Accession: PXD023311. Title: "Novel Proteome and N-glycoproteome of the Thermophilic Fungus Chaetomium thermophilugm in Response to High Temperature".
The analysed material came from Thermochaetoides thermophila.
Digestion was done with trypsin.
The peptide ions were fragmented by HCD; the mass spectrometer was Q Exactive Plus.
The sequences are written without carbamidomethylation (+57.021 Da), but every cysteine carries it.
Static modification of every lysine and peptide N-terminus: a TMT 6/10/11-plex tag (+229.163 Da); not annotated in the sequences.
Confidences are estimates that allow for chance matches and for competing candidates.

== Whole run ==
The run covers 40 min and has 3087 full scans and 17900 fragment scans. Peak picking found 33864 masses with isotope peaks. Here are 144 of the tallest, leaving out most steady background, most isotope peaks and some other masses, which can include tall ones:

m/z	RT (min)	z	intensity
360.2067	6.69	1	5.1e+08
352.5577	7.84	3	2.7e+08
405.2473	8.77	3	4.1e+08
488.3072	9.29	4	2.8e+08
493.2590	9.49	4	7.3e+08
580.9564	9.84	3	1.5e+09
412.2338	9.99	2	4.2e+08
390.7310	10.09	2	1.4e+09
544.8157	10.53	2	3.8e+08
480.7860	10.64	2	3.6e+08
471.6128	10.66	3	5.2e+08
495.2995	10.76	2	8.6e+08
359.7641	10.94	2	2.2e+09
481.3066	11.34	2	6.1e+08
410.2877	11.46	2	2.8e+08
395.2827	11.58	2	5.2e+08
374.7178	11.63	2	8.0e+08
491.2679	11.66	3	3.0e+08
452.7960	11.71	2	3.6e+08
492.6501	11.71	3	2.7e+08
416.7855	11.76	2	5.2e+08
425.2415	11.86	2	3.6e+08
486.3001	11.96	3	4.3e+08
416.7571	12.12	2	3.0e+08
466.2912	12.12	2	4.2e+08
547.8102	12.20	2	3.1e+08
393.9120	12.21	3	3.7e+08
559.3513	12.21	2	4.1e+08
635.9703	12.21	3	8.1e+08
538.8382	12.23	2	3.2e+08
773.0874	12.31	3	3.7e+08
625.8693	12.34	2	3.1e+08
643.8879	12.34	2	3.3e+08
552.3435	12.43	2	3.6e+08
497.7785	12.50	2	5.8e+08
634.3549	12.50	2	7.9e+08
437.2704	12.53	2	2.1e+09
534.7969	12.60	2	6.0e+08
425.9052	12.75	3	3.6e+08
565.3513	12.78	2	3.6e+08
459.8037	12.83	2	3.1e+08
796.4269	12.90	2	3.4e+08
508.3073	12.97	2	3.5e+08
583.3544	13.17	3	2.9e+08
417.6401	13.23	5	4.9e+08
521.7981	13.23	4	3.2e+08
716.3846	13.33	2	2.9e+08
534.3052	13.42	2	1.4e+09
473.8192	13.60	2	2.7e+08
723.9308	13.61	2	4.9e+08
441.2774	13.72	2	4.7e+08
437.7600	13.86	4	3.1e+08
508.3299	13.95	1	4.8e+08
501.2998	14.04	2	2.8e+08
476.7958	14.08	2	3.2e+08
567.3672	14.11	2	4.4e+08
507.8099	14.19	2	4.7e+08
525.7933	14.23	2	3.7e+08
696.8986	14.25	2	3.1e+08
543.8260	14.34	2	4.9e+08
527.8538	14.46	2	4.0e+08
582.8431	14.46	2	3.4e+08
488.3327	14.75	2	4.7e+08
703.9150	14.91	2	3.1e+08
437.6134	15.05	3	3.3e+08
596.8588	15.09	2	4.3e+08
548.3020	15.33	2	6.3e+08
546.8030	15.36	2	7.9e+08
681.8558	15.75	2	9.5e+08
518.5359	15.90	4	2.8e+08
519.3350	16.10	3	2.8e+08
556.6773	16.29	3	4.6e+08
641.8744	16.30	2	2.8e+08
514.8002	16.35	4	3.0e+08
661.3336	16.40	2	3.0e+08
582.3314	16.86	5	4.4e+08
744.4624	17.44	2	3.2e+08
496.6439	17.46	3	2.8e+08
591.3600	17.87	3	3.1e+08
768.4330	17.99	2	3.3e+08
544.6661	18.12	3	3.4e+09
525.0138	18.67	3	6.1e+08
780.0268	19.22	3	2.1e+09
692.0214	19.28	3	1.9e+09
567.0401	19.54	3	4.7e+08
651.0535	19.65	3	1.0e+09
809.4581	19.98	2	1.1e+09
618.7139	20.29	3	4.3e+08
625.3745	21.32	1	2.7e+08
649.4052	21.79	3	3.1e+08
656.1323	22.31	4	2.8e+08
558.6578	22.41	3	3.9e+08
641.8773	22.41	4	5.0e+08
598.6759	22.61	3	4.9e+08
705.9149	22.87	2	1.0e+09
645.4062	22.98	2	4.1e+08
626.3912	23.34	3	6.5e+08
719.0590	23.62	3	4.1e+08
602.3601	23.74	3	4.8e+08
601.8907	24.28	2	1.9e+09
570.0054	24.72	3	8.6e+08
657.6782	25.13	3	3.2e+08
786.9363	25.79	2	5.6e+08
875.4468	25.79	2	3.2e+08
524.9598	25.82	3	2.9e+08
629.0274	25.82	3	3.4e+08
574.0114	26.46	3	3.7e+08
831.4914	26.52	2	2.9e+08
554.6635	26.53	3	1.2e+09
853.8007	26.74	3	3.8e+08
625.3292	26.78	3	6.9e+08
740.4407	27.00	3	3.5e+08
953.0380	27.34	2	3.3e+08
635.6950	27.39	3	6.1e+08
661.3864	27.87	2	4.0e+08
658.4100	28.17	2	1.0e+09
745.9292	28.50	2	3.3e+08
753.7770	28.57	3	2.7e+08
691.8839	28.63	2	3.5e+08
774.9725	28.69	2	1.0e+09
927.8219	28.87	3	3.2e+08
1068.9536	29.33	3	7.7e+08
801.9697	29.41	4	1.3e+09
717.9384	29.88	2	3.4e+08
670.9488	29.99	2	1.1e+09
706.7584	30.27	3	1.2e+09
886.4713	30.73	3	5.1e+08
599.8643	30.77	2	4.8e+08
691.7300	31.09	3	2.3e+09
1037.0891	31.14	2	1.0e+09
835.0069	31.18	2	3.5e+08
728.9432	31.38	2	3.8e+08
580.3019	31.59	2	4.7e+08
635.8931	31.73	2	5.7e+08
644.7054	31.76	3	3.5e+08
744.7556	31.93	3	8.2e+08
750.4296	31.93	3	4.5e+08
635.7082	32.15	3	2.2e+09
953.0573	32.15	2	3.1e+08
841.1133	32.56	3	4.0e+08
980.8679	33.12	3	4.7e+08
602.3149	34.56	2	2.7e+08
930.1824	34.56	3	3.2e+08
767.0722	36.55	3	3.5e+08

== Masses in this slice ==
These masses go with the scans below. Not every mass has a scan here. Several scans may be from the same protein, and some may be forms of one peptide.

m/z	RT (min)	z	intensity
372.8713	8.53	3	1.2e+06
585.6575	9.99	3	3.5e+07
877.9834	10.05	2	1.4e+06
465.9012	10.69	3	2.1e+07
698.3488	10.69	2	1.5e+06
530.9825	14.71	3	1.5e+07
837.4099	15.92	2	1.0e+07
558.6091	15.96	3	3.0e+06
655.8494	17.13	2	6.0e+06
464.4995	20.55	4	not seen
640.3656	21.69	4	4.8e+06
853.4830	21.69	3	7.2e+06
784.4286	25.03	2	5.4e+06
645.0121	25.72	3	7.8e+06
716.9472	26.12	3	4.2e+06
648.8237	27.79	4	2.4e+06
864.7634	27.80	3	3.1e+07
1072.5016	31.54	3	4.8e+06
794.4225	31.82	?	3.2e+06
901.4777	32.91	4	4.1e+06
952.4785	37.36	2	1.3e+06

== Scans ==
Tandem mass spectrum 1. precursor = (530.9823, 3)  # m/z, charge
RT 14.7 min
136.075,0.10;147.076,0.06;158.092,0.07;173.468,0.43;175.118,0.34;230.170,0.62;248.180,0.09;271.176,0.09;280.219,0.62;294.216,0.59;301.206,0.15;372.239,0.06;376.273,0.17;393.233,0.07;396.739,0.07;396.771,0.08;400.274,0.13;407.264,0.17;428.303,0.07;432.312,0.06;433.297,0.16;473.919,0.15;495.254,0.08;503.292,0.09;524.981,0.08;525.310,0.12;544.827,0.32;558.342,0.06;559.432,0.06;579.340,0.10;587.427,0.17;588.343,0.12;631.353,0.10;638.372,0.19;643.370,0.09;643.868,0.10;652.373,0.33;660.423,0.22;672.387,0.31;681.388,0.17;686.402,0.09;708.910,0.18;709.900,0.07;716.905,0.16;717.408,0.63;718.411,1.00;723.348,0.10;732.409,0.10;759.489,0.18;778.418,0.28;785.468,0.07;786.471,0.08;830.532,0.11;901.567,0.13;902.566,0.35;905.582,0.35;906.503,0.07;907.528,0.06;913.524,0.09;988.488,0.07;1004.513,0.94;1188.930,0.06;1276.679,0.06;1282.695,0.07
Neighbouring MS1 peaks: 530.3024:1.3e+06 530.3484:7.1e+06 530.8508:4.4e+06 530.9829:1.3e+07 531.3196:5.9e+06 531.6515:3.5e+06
Call: KPEFQSQLR
How sure: 0.95
Ions assigned:
mz,ion
158.092,y1-NH3
175.118,y1
230.170,cleaved tag
271.176,y2-NH3
294.216,b1(2+)
407.264,b3(2+)
503.292,y4
524.981,precursor-H2O(3+)
525.310,precursor-NH3(3+)
544.827,b5(2+)
559.432,a1
579.340,b6-H2O(2+)
587.427,b1
588.343,b6(2+)
631.353,y5
643.370,b7-H2O(2+)
643.868,b7-H2O(2+)+i
652.373,b7(2+)
708.910,b8(2+)
778.418,y6
1004.513,y8

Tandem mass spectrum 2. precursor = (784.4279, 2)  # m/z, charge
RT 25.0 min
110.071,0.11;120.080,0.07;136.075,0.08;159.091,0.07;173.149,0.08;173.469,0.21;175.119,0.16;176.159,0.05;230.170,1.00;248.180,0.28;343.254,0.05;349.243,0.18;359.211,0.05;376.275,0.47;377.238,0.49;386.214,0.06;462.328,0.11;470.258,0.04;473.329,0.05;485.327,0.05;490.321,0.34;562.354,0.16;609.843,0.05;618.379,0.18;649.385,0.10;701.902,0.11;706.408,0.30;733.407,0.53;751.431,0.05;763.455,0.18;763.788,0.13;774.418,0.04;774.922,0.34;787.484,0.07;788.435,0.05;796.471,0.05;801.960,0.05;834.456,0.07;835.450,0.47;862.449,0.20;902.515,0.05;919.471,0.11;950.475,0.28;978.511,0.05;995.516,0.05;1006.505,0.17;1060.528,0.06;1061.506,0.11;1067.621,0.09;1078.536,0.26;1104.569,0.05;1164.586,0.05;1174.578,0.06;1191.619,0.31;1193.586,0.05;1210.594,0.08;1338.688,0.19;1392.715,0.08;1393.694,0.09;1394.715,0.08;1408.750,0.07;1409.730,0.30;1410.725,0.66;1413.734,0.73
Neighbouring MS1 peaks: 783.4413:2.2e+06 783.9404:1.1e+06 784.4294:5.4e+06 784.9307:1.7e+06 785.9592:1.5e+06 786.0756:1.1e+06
Call: FIQDEGSWK
How sure: 0.99
Ions assigned:
mz,ion
120.080,Imm-F
159.091,Imm-W
230.170,cleaved tag
349.243,a1
376.275,y1
377.238,b1
462.328,a2
490.321,b2
562.354,y2
618.379,b3
649.385,y3
706.408,y4
733.407,b4
834.456,a5
835.450,y5
862.449,b5
919.471,b6
950.475,y6
978.511,a7
1006.505,b7
1060.528,y7-H2O
1061.506,y7-NH3
1078.536,y7
1174.578,b8-H2O
1191.619,y8

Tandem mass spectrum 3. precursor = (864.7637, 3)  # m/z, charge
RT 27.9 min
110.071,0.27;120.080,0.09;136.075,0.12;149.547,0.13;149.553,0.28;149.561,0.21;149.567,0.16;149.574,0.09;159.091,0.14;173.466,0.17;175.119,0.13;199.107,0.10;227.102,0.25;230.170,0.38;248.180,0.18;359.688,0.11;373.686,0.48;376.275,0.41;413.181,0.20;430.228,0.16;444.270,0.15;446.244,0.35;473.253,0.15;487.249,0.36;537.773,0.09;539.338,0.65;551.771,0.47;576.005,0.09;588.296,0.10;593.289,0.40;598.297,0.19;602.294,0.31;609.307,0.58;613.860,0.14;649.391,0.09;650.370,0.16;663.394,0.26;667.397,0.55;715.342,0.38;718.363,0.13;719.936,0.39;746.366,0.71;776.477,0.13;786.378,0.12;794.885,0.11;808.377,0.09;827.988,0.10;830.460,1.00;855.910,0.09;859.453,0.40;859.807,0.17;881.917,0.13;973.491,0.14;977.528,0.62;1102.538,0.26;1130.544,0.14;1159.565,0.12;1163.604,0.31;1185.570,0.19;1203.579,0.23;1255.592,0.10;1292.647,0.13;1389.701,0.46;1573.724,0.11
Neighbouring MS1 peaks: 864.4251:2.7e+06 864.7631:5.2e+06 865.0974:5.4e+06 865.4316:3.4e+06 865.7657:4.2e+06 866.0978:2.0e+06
Call: TDYHINETPEWFYQYK
How sure: 0.99
Ions assigned:
mz,ion
110.071,Imm-H
120.080,Imm-F
136.075,Imm-Y
159.091,Imm-W
199.107,internal-TP
227.102,internal-PE
230.170,cleaved tag
373.686,b4(2+)
376.275,y1
413.181,internal-PEW
430.228,b5(2+)
446.244,b2
487.249,b6(2+)
539.338,y2
551.771,b7(2+)
593.289,b8-H2O(2+)
602.294,b8(2+)
609.307,b3
650.370,y3-NH3
667.397,y3
715.342,b10(2+)
746.366,b4
808.377,b11(2+)
830.460,y4
859.453,b5
881.917,b12(2+)
973.491,b6
977.528,y5
1102.538,b7
1163.604,y6
1185.570,b8-H2O
1203.579,b8
1292.647,y7
1389.701,y8

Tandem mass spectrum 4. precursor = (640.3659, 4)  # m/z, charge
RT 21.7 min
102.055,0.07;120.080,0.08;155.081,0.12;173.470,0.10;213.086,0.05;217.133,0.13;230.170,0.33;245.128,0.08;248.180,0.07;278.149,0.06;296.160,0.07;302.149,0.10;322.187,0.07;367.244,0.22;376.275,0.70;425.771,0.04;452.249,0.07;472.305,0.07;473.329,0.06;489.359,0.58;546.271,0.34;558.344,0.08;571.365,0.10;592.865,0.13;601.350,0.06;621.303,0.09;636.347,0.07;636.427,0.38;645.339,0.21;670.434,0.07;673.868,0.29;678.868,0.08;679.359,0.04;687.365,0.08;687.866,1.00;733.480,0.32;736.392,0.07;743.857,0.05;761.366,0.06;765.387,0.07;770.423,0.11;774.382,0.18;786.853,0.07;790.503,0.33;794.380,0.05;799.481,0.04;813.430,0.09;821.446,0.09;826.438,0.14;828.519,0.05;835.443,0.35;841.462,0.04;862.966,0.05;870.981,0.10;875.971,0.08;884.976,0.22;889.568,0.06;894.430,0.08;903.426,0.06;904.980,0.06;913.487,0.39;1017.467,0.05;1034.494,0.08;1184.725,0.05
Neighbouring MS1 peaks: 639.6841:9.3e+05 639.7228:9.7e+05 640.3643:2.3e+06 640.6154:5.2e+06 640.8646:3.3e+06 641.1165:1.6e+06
Call: GSGDVEENKPPTVGPFIK
How sure: 0.99
Ions assigned:
mz,ion
102.055,Imm-E
120.080,Imm-F
155.081,internal-GP
217.133,internal-PF-CO
230.170,cleaved tag
245.128,internal-PF
278.149,internal-PPT-H2O
296.160,internal-PPT
302.149,internal-GPF
367.244,y4(2+)
376.275,y1
452.249,internal-PPTVG
472.305,internal-NK
489.359,y2
546.271,b4
592.865,y9(2+)
601.350,internal-ENK
636.427,y3
645.339,b5
679.359,b9-NH3(2+)
687.866,b9(2+)
733.480,y4
736.392,b10(2+)
774.382,b6
790.503,y5
826.438,b12-H2O(2+)
828.519,y11(2+)
835.443,b12(2+)
875.971,b13-H2O(2+)
884.976,b13(2+)
889.568,y6
903.426,b7
904.980,b14-NH3(2+)
913.487,b14(2+)
1017.467,b8
1184.725,y9

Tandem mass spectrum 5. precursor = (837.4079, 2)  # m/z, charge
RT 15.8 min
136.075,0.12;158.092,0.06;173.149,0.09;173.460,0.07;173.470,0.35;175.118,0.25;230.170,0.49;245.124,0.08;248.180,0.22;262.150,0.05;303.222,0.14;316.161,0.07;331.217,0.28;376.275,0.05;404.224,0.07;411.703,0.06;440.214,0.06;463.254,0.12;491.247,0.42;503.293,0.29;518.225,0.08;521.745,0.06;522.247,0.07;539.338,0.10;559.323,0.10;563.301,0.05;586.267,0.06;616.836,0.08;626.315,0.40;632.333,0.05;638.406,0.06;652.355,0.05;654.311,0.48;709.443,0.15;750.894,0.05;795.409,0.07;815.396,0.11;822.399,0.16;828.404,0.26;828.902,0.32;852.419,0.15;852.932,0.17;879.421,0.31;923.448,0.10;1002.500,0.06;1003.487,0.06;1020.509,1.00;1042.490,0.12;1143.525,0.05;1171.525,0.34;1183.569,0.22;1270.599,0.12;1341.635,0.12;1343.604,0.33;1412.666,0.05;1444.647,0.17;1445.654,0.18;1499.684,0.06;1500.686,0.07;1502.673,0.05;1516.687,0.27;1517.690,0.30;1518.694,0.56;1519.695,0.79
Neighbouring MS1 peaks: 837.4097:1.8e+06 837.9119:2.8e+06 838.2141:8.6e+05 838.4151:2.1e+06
Call: TCYPAGYEVAASR
How sure: 0.99
Ions assigned:
mz,ion
136.075,Imm-Y
158.092,y1-NH3
175.118,y1
230.170,cleaved tag
245.124,y2-NH3
262.150,y2
303.222,a1
316.161,y3-NH3
331.217,b1
404.224,y4
463.254,a2
491.247,b2
503.293,y5
518.225,internal-PAGYE
626.315,a3
632.333,y6
654.311,b3
822.399,b5
828.404,precursor-H2O(2+)
828.902,precursor-NH3(2+)
852.419,y8
879.421,b6
923.448,y9
1002.500,y10-H2O
1003.487,y10-NH3
1020.509,y10
1042.490,b7
1143.525,a8
1171.525,b8
1183.569,y11
1270.599,b9
1341.635,b10
1343.604,y12
1412.666,b11

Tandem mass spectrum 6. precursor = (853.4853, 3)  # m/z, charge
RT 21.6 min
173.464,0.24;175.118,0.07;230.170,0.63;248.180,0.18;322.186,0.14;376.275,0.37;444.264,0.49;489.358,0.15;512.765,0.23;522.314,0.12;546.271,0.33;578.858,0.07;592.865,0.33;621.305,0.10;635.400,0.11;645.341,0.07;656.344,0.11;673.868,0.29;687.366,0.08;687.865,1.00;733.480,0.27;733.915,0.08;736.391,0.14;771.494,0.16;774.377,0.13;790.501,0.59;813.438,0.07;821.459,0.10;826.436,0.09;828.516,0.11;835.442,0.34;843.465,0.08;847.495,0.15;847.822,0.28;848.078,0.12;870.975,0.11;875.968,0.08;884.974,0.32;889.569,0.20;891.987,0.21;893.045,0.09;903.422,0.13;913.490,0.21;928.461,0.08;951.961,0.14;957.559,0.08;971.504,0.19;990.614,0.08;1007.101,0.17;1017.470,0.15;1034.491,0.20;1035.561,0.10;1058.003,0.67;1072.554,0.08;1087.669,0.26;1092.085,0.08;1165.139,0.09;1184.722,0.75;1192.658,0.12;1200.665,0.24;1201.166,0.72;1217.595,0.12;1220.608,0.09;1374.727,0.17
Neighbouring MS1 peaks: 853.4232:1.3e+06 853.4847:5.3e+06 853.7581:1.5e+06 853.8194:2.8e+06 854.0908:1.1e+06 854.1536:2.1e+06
Same neutral mass as scan 4, in a different charge state and at about the same time. Shared peaks include scan 4's y1, y2, y4, y5, y6, y9, y9(2+) and y11(2+).
Call: GSGDVEENKPPTVGPFIK
How sure: 0.99
Ions assigned:
mz,ion
230.170,cleaved tag
376.275,y1
489.358,y2
546.271,b4
592.865,y9(2+)
645.341,b5
687.865,b9(2+)
733.480,y4
736.391,b10(2+)
771.494,y10(2+)
774.377,b6
790.501,y5
826.436,b12-H2O(2+)
828.516,y11(2+)
835.442,b12(2+)
875.968,b13-H2O(2+)
884.974,b13(2+)
889.569,y6
893.045,y12(2+)
903.422,b7
913.490,b14(2+)
957.559,y13(2+)
990.614,y7
1007.101,y14(2+)
1017.470,b8
1035.561,b16(2+)
1087.669,y8
1092.085,b17(2+)
1184.722,y9
1374.727,b9

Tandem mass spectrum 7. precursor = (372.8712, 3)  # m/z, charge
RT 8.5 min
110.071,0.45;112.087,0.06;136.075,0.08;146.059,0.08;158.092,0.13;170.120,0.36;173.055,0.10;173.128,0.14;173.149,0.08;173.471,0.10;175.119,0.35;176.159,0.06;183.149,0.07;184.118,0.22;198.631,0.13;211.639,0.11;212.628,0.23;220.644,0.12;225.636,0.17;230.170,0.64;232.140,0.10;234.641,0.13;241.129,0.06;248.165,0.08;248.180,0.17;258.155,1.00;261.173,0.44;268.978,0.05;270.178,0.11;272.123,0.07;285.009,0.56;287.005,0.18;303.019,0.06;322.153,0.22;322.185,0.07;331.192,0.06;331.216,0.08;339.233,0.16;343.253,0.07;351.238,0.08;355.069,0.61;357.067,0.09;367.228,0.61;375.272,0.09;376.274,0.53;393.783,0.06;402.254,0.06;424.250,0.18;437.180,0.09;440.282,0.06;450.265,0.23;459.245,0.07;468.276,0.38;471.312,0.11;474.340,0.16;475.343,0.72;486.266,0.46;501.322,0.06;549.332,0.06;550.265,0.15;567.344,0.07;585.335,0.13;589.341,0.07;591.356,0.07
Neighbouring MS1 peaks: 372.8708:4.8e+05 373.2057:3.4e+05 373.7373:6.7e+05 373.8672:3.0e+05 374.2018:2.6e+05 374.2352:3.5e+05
Call: HTVLDM(+15.99)R
How sure: 0.99
Ions assigned:
mz,ion
110.071,Imm-H
112.087,Imm-R-NH3
158.092,y1-NH3
175.119,y1
184.118,b1(2+)
225.636,b2-H2O(2+)
230.170,cleaved tag
234.641,b2(2+)
258.155,y2-CH4SO
322.153,y2
339.233,a1
367.228,b1
437.180,y3
440.282,a2
450.265,b2-H2O
468.276,b2
486.266,y4-CH4SO
549.332,b3-H2O
550.265,y4
567.344,b3
585.335,y5-CH4SO

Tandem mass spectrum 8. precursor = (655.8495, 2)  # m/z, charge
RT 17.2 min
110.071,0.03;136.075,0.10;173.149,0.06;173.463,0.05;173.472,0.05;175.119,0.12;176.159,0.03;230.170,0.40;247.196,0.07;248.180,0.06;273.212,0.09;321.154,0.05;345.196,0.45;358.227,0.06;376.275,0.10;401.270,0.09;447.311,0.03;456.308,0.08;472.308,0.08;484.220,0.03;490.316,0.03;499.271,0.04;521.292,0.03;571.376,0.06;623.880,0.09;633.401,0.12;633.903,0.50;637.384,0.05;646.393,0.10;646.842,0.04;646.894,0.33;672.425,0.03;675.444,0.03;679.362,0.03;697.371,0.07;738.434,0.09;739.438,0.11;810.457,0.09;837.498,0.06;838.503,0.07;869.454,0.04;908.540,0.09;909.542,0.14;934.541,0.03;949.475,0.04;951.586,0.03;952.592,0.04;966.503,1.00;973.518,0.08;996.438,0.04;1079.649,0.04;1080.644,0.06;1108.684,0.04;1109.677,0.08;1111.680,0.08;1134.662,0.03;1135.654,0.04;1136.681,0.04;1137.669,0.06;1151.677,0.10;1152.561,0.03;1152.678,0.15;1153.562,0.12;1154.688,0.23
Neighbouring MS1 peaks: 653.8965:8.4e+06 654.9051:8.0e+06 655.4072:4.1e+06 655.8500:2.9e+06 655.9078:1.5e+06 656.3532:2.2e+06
Call: DPGPTIYYR
How sure: 0.99
Ions assigned:
mz,ion
136.075,Imm-Y
175.119,y1
230.170,cleaved tag
321.154,y2-NH3
345.196,b1
484.220,y3-NH3
499.271,b3
646.842,precursor-H2O(2+)
679.362,b5-H2O
697.371,b5
810.457,b6
869.454,y7
949.475,y8-NH3
966.503,y8
973.518,b7

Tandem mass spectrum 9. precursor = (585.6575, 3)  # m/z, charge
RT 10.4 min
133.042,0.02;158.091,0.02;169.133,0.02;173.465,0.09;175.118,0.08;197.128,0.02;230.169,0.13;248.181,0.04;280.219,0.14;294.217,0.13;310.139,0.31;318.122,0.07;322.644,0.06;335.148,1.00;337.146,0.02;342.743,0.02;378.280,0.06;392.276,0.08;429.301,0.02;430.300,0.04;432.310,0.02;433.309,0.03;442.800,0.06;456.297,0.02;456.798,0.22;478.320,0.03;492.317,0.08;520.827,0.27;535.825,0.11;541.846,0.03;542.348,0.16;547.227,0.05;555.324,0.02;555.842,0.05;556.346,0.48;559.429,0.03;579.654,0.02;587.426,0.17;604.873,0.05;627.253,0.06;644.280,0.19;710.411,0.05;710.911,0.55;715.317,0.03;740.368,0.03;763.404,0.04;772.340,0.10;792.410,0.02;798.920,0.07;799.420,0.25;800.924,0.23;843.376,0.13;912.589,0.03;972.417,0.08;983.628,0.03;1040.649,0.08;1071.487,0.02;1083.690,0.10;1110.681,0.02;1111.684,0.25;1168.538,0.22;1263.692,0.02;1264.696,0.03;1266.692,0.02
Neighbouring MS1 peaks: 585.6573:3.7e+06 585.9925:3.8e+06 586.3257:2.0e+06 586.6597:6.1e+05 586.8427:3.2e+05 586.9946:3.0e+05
Call: KPVEAGAPPDCR
How sure: 0.99
Ions assigned:
mz,ion
133.042,Imm-C(cam)
158.091,y1-NH3
169.133,internal-PV-CO
175.118,y1
197.128,internal-PV
230.169,cleaved tag
294.217,b1(2+)
310.139,internal-PPD
318.122,y2-NH3
322.644,y5(2+)
335.148,y2
342.743,b2(2+)
392.276,b3(2+)
456.798,b4(2+)
492.317,b5(2+)
520.827,b6(2+)
547.227,y4
556.346,b7(2+)
559.429,a1
579.654,precursor-H2O(3+)
587.426,b1
604.873,b8(2+)
627.253,y5-NH3
644.280,y5
710.911,b10(2+)
715.317,y6
772.340,y7
843.376,y8
912.589,b4
972.417,y9
983.628,b5
1040.649,b6
1071.487,y10
1083.690,a7
1111.684,b7
1168.538,y11

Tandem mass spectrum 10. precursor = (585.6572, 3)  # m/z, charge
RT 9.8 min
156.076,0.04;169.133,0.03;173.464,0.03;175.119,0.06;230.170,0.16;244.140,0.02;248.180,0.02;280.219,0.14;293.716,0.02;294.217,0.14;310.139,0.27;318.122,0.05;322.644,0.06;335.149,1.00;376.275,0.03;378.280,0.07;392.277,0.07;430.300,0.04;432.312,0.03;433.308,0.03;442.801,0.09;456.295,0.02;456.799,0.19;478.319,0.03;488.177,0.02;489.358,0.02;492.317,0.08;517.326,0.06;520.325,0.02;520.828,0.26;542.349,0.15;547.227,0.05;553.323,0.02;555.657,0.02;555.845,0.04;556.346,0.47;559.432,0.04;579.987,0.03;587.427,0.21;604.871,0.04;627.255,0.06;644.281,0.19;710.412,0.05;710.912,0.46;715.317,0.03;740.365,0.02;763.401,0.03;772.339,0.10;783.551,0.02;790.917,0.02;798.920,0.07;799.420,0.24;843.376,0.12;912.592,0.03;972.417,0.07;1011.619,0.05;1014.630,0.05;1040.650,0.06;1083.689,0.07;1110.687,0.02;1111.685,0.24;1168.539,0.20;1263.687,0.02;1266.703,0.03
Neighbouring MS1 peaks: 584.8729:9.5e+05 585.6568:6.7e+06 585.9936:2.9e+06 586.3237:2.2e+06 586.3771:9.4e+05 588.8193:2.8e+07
The same precursor as scan 9. Recurring here: that scan's y4, y5, y5(2+), y6, y7, y8, y9 and y11.
Call: KPVEAGAPPDCR
How sure: 0.99
Ions assigned:
mz,ion
175.119,y1
230.170,cleaved tag
294.217,b1(2+)
310.139,internal-PPD
318.122,y2-NH3
322.644,y5(2+)
335.149,y2
392.277,b3(2+)
456.799,b4(2+)
492.317,b5(2+)
520.828,b6(2+)
547.227,y4
556.346,b7(2+)
559.432,a1
579.987,precursor-NH3(3+)
587.427,b1
604.871,b8(2+)
627.255,y5-NH3
644.281,y5
710.912,b10(2+)
715.317,y6
772.339,y7
783.551,b3
843.376,y8
912.592,b4
972.417,y9
1040.650,b6
1083.689,a7
1111.685,b7
1168.539,y11

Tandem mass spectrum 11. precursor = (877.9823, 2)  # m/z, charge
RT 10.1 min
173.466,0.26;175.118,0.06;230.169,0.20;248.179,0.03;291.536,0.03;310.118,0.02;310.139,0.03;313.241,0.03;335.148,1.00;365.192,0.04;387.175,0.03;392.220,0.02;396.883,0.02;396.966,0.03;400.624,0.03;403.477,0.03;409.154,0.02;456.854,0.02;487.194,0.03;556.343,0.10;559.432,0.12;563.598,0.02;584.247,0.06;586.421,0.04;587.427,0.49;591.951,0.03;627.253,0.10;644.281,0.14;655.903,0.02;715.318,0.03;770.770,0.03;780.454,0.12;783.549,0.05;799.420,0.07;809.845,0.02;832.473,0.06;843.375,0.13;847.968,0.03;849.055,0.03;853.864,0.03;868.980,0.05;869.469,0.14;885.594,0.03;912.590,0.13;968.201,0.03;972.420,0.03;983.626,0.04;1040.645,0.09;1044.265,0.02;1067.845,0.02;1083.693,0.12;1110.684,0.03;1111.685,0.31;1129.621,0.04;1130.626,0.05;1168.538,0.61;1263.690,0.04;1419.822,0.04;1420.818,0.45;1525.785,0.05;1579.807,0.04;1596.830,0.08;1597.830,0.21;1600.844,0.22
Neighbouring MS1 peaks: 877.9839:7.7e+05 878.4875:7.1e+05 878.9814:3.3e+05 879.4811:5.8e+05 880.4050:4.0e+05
Same neutral mass as scan 10, at another charge and at about the same time. Shared peaks include that scan's b7(2+), y1, y2, y5, y6, y8, y9 and y11.
Call: KPVEAGAPPDCR
How sure: 0.99
Ions assigned:
mz,ion
175.118,y1
230.169,cleaved tag
310.139,internal-PPD
335.148,y2
556.343,b7(2+)
559.432,a1
587.427,b1
627.253,y5-NH3
644.281,y5
715.318,y6
783.549,b3
843.375,y8
868.980,precursor-H2O(2+)
869.469,precursor-NH3(2+)
912.590,b4
972.420,y9
983.626,b5
1040.645,b6
1083.693,a7
1111.685,b7
1168.538,y11
1420.818,b10

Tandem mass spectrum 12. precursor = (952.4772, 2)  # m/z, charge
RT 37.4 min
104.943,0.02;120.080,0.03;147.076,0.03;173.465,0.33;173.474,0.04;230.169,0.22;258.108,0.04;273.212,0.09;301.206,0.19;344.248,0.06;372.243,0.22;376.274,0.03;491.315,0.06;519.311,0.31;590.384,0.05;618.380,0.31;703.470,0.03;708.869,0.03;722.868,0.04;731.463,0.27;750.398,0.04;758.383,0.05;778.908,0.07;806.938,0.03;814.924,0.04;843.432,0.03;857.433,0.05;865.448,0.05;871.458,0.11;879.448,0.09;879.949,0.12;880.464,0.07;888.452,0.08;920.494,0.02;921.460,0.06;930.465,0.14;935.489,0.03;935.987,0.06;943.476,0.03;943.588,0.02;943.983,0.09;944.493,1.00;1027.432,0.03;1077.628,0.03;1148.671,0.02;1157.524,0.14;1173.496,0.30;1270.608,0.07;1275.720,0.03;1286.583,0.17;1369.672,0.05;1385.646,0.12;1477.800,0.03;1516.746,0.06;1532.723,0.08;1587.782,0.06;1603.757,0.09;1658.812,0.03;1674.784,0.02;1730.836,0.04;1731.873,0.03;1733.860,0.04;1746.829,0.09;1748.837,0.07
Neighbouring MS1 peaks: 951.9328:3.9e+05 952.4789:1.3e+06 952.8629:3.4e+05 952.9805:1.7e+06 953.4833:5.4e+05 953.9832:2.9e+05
Call: not identified

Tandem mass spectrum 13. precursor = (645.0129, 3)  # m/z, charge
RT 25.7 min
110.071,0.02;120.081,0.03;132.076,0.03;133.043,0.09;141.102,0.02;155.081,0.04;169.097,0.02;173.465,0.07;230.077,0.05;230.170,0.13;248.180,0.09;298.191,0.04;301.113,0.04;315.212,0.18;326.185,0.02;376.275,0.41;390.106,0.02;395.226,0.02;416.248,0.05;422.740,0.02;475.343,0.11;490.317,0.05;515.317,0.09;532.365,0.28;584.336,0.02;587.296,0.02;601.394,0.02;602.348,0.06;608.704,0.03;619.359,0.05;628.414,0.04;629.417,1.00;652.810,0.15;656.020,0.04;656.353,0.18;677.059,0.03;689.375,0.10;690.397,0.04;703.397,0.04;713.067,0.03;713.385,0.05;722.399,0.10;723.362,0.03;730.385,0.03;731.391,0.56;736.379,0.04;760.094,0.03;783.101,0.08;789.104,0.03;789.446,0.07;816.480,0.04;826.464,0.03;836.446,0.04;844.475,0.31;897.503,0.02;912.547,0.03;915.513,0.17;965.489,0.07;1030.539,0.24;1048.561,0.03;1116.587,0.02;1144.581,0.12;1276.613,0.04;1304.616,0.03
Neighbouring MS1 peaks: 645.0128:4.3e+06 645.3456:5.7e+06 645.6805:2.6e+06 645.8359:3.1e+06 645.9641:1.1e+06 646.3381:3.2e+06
Call: WVSEIADNCPGVK
How sure: 0.99
Ions assigned:
mz,ion
133.043,Imm-C(cam)
155.081,internal-PG
230.077,internal-DN
230.170,cleaved tag
301.113,internal-ADN
315.212,y4(2+)
376.275,y1
390.106,internal-DNC
395.226,y5(2+)
416.248,b1
475.343,y2
515.317,b2
532.365,y3
584.336,b3-H2O
602.348,b3
629.417,y4
703.397,a4
713.385,b4-H2O
731.391,b4
789.446,y5
816.480,a5
826.464,b5-H2O
844.475,b5
897.503,b6-H2O
915.513,b6
1030.539,b7
1116.587,a8
1144.581,b8
1276.613,a9
1304.616,b9

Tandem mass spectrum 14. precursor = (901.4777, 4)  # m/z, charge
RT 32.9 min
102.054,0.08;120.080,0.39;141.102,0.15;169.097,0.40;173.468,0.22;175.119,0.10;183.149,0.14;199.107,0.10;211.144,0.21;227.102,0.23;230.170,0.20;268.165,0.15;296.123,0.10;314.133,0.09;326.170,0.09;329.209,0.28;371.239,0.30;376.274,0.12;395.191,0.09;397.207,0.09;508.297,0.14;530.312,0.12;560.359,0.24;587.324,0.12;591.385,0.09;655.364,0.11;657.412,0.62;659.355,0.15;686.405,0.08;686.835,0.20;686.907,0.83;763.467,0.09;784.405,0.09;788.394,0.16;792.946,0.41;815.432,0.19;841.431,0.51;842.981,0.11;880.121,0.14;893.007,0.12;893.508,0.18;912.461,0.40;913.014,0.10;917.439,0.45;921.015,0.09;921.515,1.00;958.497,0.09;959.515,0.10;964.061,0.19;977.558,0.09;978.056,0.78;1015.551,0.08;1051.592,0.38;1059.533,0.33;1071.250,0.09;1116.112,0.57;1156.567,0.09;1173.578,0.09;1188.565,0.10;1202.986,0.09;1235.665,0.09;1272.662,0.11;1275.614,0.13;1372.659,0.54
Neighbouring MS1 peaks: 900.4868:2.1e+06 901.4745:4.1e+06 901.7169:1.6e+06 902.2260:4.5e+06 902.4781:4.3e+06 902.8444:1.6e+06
Call: EIDLDSIKPDVTGIFEPSEFAGEFHPVR
How sure: 0.99
Ions assigned:
mz,ion
102.054,Imm-E
120.080,Imm-F
175.119,y1
199.107,internal-EP-CO
227.102,internal-EP
230.170,cleaved tag
296.123,internal-EPS-H2O
314.133,internal-EPS
371.239,y3
508.297,y4
587.324,b3
655.364,y5
686.835,y12(2+)
686.907,b8(2+)
784.405,y6
792.946,b10(2+)
815.432,b5
841.431,y7
893.007,b12(2+)
893.508,b12(2+)+i
912.461,y8
921.515,b13(2+)
978.056,b14(2+)
1015.551,b7
1051.592,b15(2+)
1059.533,y9
1116.112,b16(2+)
1275.614,y11
1372.659,y12

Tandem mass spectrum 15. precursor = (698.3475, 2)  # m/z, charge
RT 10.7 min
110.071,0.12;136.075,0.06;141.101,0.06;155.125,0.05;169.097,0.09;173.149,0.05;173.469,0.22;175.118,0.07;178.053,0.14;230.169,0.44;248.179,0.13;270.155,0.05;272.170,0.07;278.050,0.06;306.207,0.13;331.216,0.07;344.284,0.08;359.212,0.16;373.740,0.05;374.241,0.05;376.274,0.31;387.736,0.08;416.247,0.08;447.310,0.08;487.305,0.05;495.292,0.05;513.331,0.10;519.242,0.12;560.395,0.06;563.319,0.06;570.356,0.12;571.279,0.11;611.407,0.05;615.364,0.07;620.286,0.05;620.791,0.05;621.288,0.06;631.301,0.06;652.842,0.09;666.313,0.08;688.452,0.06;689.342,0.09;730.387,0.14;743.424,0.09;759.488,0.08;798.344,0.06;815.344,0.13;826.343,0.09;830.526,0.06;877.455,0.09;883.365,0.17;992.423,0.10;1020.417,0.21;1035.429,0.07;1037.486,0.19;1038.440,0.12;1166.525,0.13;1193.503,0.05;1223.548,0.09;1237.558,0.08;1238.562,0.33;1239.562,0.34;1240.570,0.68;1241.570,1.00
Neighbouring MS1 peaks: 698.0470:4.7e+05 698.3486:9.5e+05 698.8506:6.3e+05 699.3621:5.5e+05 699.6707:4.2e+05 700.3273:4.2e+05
Call: ECFCGHK
How sure: 0.99
Ions assigned:
mz,ion
110.071,Imm-H
230.169,cleaved tag
331.216,a1
359.212,b1
376.274,y1
513.331,y2
519.242,b2
570.356,y3
666.313,b3
689.342,precursor-H2O(2+)
730.387,y4
798.344,a4
826.343,b4
877.455,y5
883.365,b5
992.423,a6
1020.417,b6
1037.486,y6

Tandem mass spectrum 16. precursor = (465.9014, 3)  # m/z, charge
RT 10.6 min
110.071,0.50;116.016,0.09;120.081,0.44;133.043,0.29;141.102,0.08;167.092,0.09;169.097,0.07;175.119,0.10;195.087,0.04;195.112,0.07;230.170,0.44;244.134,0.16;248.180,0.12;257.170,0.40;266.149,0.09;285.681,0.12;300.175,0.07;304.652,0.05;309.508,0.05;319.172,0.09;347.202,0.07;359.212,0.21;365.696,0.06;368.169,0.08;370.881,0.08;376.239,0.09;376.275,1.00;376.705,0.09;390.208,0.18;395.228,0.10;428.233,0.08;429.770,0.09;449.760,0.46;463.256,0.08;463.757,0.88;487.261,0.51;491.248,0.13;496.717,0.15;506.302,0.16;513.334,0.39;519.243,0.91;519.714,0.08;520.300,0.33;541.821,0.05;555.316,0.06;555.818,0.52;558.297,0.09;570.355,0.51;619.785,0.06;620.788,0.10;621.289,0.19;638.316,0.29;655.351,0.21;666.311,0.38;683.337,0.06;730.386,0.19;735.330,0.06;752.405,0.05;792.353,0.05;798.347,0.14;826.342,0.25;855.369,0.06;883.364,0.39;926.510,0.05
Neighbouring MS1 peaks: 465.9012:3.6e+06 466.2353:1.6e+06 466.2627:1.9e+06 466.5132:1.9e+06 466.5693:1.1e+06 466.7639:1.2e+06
Same neutral mass as scan 15, in a different charge state and at about the same time. Shared peaks include that scan's b2, b3, b4, b5, y1, y2, y3 and y4.
Call: ECFCGHK
How sure: 0.99
Ions assigned:
mz,ion
110.071,Imm-H
120.081,Imm-F
133.043,Imm-C(cam)
167.092,internal-GH-CO
195.087,internal-GH
230.170,cleaved tag
244.134,y4(3+)
257.170,y2(2+)
285.681,y3(2+)
359.212,b1
365.696,y4(2+)
376.275,y1
491.248,a2
513.334,y2
519.243,b2
570.355,y3
638.316,a3
666.311,b3
730.386,y4
798.347,a4
826.342,b4
855.369,a5
883.364,b5

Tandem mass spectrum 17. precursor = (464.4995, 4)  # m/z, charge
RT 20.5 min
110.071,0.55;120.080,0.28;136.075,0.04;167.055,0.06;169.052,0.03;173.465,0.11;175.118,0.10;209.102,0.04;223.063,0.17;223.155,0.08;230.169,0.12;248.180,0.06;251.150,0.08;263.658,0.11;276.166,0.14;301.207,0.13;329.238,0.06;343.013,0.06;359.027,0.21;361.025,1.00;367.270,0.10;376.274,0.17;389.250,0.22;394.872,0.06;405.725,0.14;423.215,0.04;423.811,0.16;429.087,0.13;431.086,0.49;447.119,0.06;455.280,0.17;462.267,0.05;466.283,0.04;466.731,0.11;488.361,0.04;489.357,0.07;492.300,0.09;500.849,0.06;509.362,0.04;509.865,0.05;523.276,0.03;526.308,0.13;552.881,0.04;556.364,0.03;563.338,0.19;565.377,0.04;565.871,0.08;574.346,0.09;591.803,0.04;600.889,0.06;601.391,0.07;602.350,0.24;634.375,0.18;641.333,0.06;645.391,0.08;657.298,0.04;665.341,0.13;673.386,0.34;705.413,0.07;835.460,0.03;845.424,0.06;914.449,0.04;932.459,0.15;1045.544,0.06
Call: APGFAHLSGFDHITR
How sure: 0.99
Ions assigned:
mz,ion
110.071,Imm-H
120.080,Imm-F
175.118,y1
209.102,internal-AH
223.155,internal-HL-CO
230.169,cleaved tag
251.150,internal-HL
263.658,y4(2+)
276.166,y2
301.207,b1
389.250,y3
394.872,y10(3+)
405.725,b6(2+)
423.215,y7(2+)
455.280,b3
462.267,b7(2+)
466.731,y8(2+)
523.276,y9(2+)
526.308,y4
591.803,y10(2+)
602.350,b4
641.333,y5
645.391,a5
665.341,b11(2+)
673.386,b5
845.424,y7
914.449,y8-H2O
932.459,y8
1045.544,y9

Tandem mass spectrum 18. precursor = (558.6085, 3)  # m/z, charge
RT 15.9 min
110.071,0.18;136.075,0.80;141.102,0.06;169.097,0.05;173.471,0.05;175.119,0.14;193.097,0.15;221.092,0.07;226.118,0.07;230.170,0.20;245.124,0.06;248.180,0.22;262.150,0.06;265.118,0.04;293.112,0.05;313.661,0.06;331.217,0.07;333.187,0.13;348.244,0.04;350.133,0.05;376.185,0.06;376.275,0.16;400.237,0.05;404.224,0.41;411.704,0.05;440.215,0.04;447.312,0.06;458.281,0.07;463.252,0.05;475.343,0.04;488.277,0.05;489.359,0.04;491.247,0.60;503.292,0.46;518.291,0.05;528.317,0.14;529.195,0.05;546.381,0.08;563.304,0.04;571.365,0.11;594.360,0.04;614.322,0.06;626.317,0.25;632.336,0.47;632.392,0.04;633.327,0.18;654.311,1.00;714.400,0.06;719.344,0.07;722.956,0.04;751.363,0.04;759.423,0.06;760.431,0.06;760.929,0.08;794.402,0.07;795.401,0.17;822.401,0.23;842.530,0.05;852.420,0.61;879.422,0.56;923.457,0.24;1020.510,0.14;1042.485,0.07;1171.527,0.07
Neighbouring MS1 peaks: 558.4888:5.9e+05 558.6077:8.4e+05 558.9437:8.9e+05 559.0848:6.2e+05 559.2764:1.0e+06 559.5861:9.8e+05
The same neutral mass as scan 5, at another charge and at about the same time. Recurring here: that scan's y1, y2, y4, y5, y6, y8, y9 and y10.
Call: TCYPAGYEVAASR
How sure: 0.99
Ions assigned:
mz,ion
136.075,Imm-Y
141.102,internal-PA-CO
169.097,internal-PA
175.119,y1
193.097,internal-GY-CO
221.092,internal-GY
226.118,internal-PAG
230.170,cleaved tag
245.124,y2-NH3
262.150,y2
265.118,internal-YE-CO
293.112,internal-YE
331.217,b1
333.187,y3
350.133,internal-GYE
404.224,y4
463.252,a2
491.247,b2
503.292,y5
614.322,y6-H2O
626.317,a3
632.336,y6
654.311,b3
751.363,b4
794.402,a5
795.401,y7
822.401,b5
852.420,y8
879.422,b6
923.457,y9
1020.510,y10
1042.485,b7
1171.527,b8

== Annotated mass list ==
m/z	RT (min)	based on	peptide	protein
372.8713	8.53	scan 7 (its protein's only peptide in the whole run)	HTVLDM(+15.99)R	Glutathione S-transferase-like protein (G0SH05) (rests on one peptide)
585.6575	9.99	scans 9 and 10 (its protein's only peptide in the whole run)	KPVEAGAPPDCR	Actin-related protein 4 (G0SBW4) (rests on one peptide)
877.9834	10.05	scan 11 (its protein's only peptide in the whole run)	KPVEAGAPPDCR	Actin-related protein 4 (G0SBW4) (rests on one peptide)
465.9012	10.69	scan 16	ECFCGHK	WSC domain-containing protein (G0S2W9)
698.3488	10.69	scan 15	ECFCGHK	WSC domain-containing protein (G0S2W9)
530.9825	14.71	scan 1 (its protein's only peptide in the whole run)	KPEFQSQLR	Altered inheritance of mitochondria protein 32 (G0SGU7) (rests on one peptide)
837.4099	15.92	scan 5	TCYPAGYEVAASR	WSC domain-containing protein (G0S2W9)
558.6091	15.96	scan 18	TCYPAGYEVAASR	WSC domain-containing protein (G0S2W9)
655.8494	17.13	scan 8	DPGPTIYYR	alcohol O-acetyltransferase (G0SGI9)
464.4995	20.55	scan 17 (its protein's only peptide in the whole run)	APGFAHLSGFDHITR	NADH-ubiquinone oxidoreductase 49 kDa subunit-like protein (G0SCG0) (rests on one peptide)
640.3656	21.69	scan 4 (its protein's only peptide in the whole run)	GSGDVEENKPPTVGPFIK	Dienelactone hydrolase domain-containing protein (G0SDD7) (rests on one peptide)
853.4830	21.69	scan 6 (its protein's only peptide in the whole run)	GSGDVEENKPPTVGPFIK	Dienelactone hydrolase domain-containing protein (G0SDD7) (rests on one peptide)
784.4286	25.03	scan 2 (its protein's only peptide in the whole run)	FIQDEGSWK	LCCL domain-containing protein (G0SGK5) (rests on one peptide)
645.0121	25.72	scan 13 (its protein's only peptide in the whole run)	WVSEIADNCPGVK	GTP-binding protein RHO3 (G0RZ01) (rests on one peptide)
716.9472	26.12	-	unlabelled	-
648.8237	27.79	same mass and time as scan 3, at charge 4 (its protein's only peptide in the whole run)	TDYHINETPEWFYQYK	BNA1 (rests on one peptide)
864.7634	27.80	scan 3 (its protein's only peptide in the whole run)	TDYHINETPEWFYQYK	BNA1 (rests on one peptide)
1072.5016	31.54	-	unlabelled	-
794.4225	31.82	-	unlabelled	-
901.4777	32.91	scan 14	EIDLDSIKPDVTGIFEPSEFAGEFHPVR	alcohol O-acetyltransferase (G0SGI9)
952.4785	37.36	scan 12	unlabelled	-

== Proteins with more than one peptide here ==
- Scans 5, 15, 16 and 18: 2 peptides of WSC domain-containing protein (CTHT_0018770, G0S2W9, Chaetomium thermophilum). These scans cover residues 78-90 and 94-100 of its 281 residues.
- Scans 8 and 14: 2 peptides of alcohol O-acetyltransferase (CTHT_0066490, G0SGI9, Chaetomium thermophilum). These scans cover residues 61-69 and 387-414 of its 422 residues.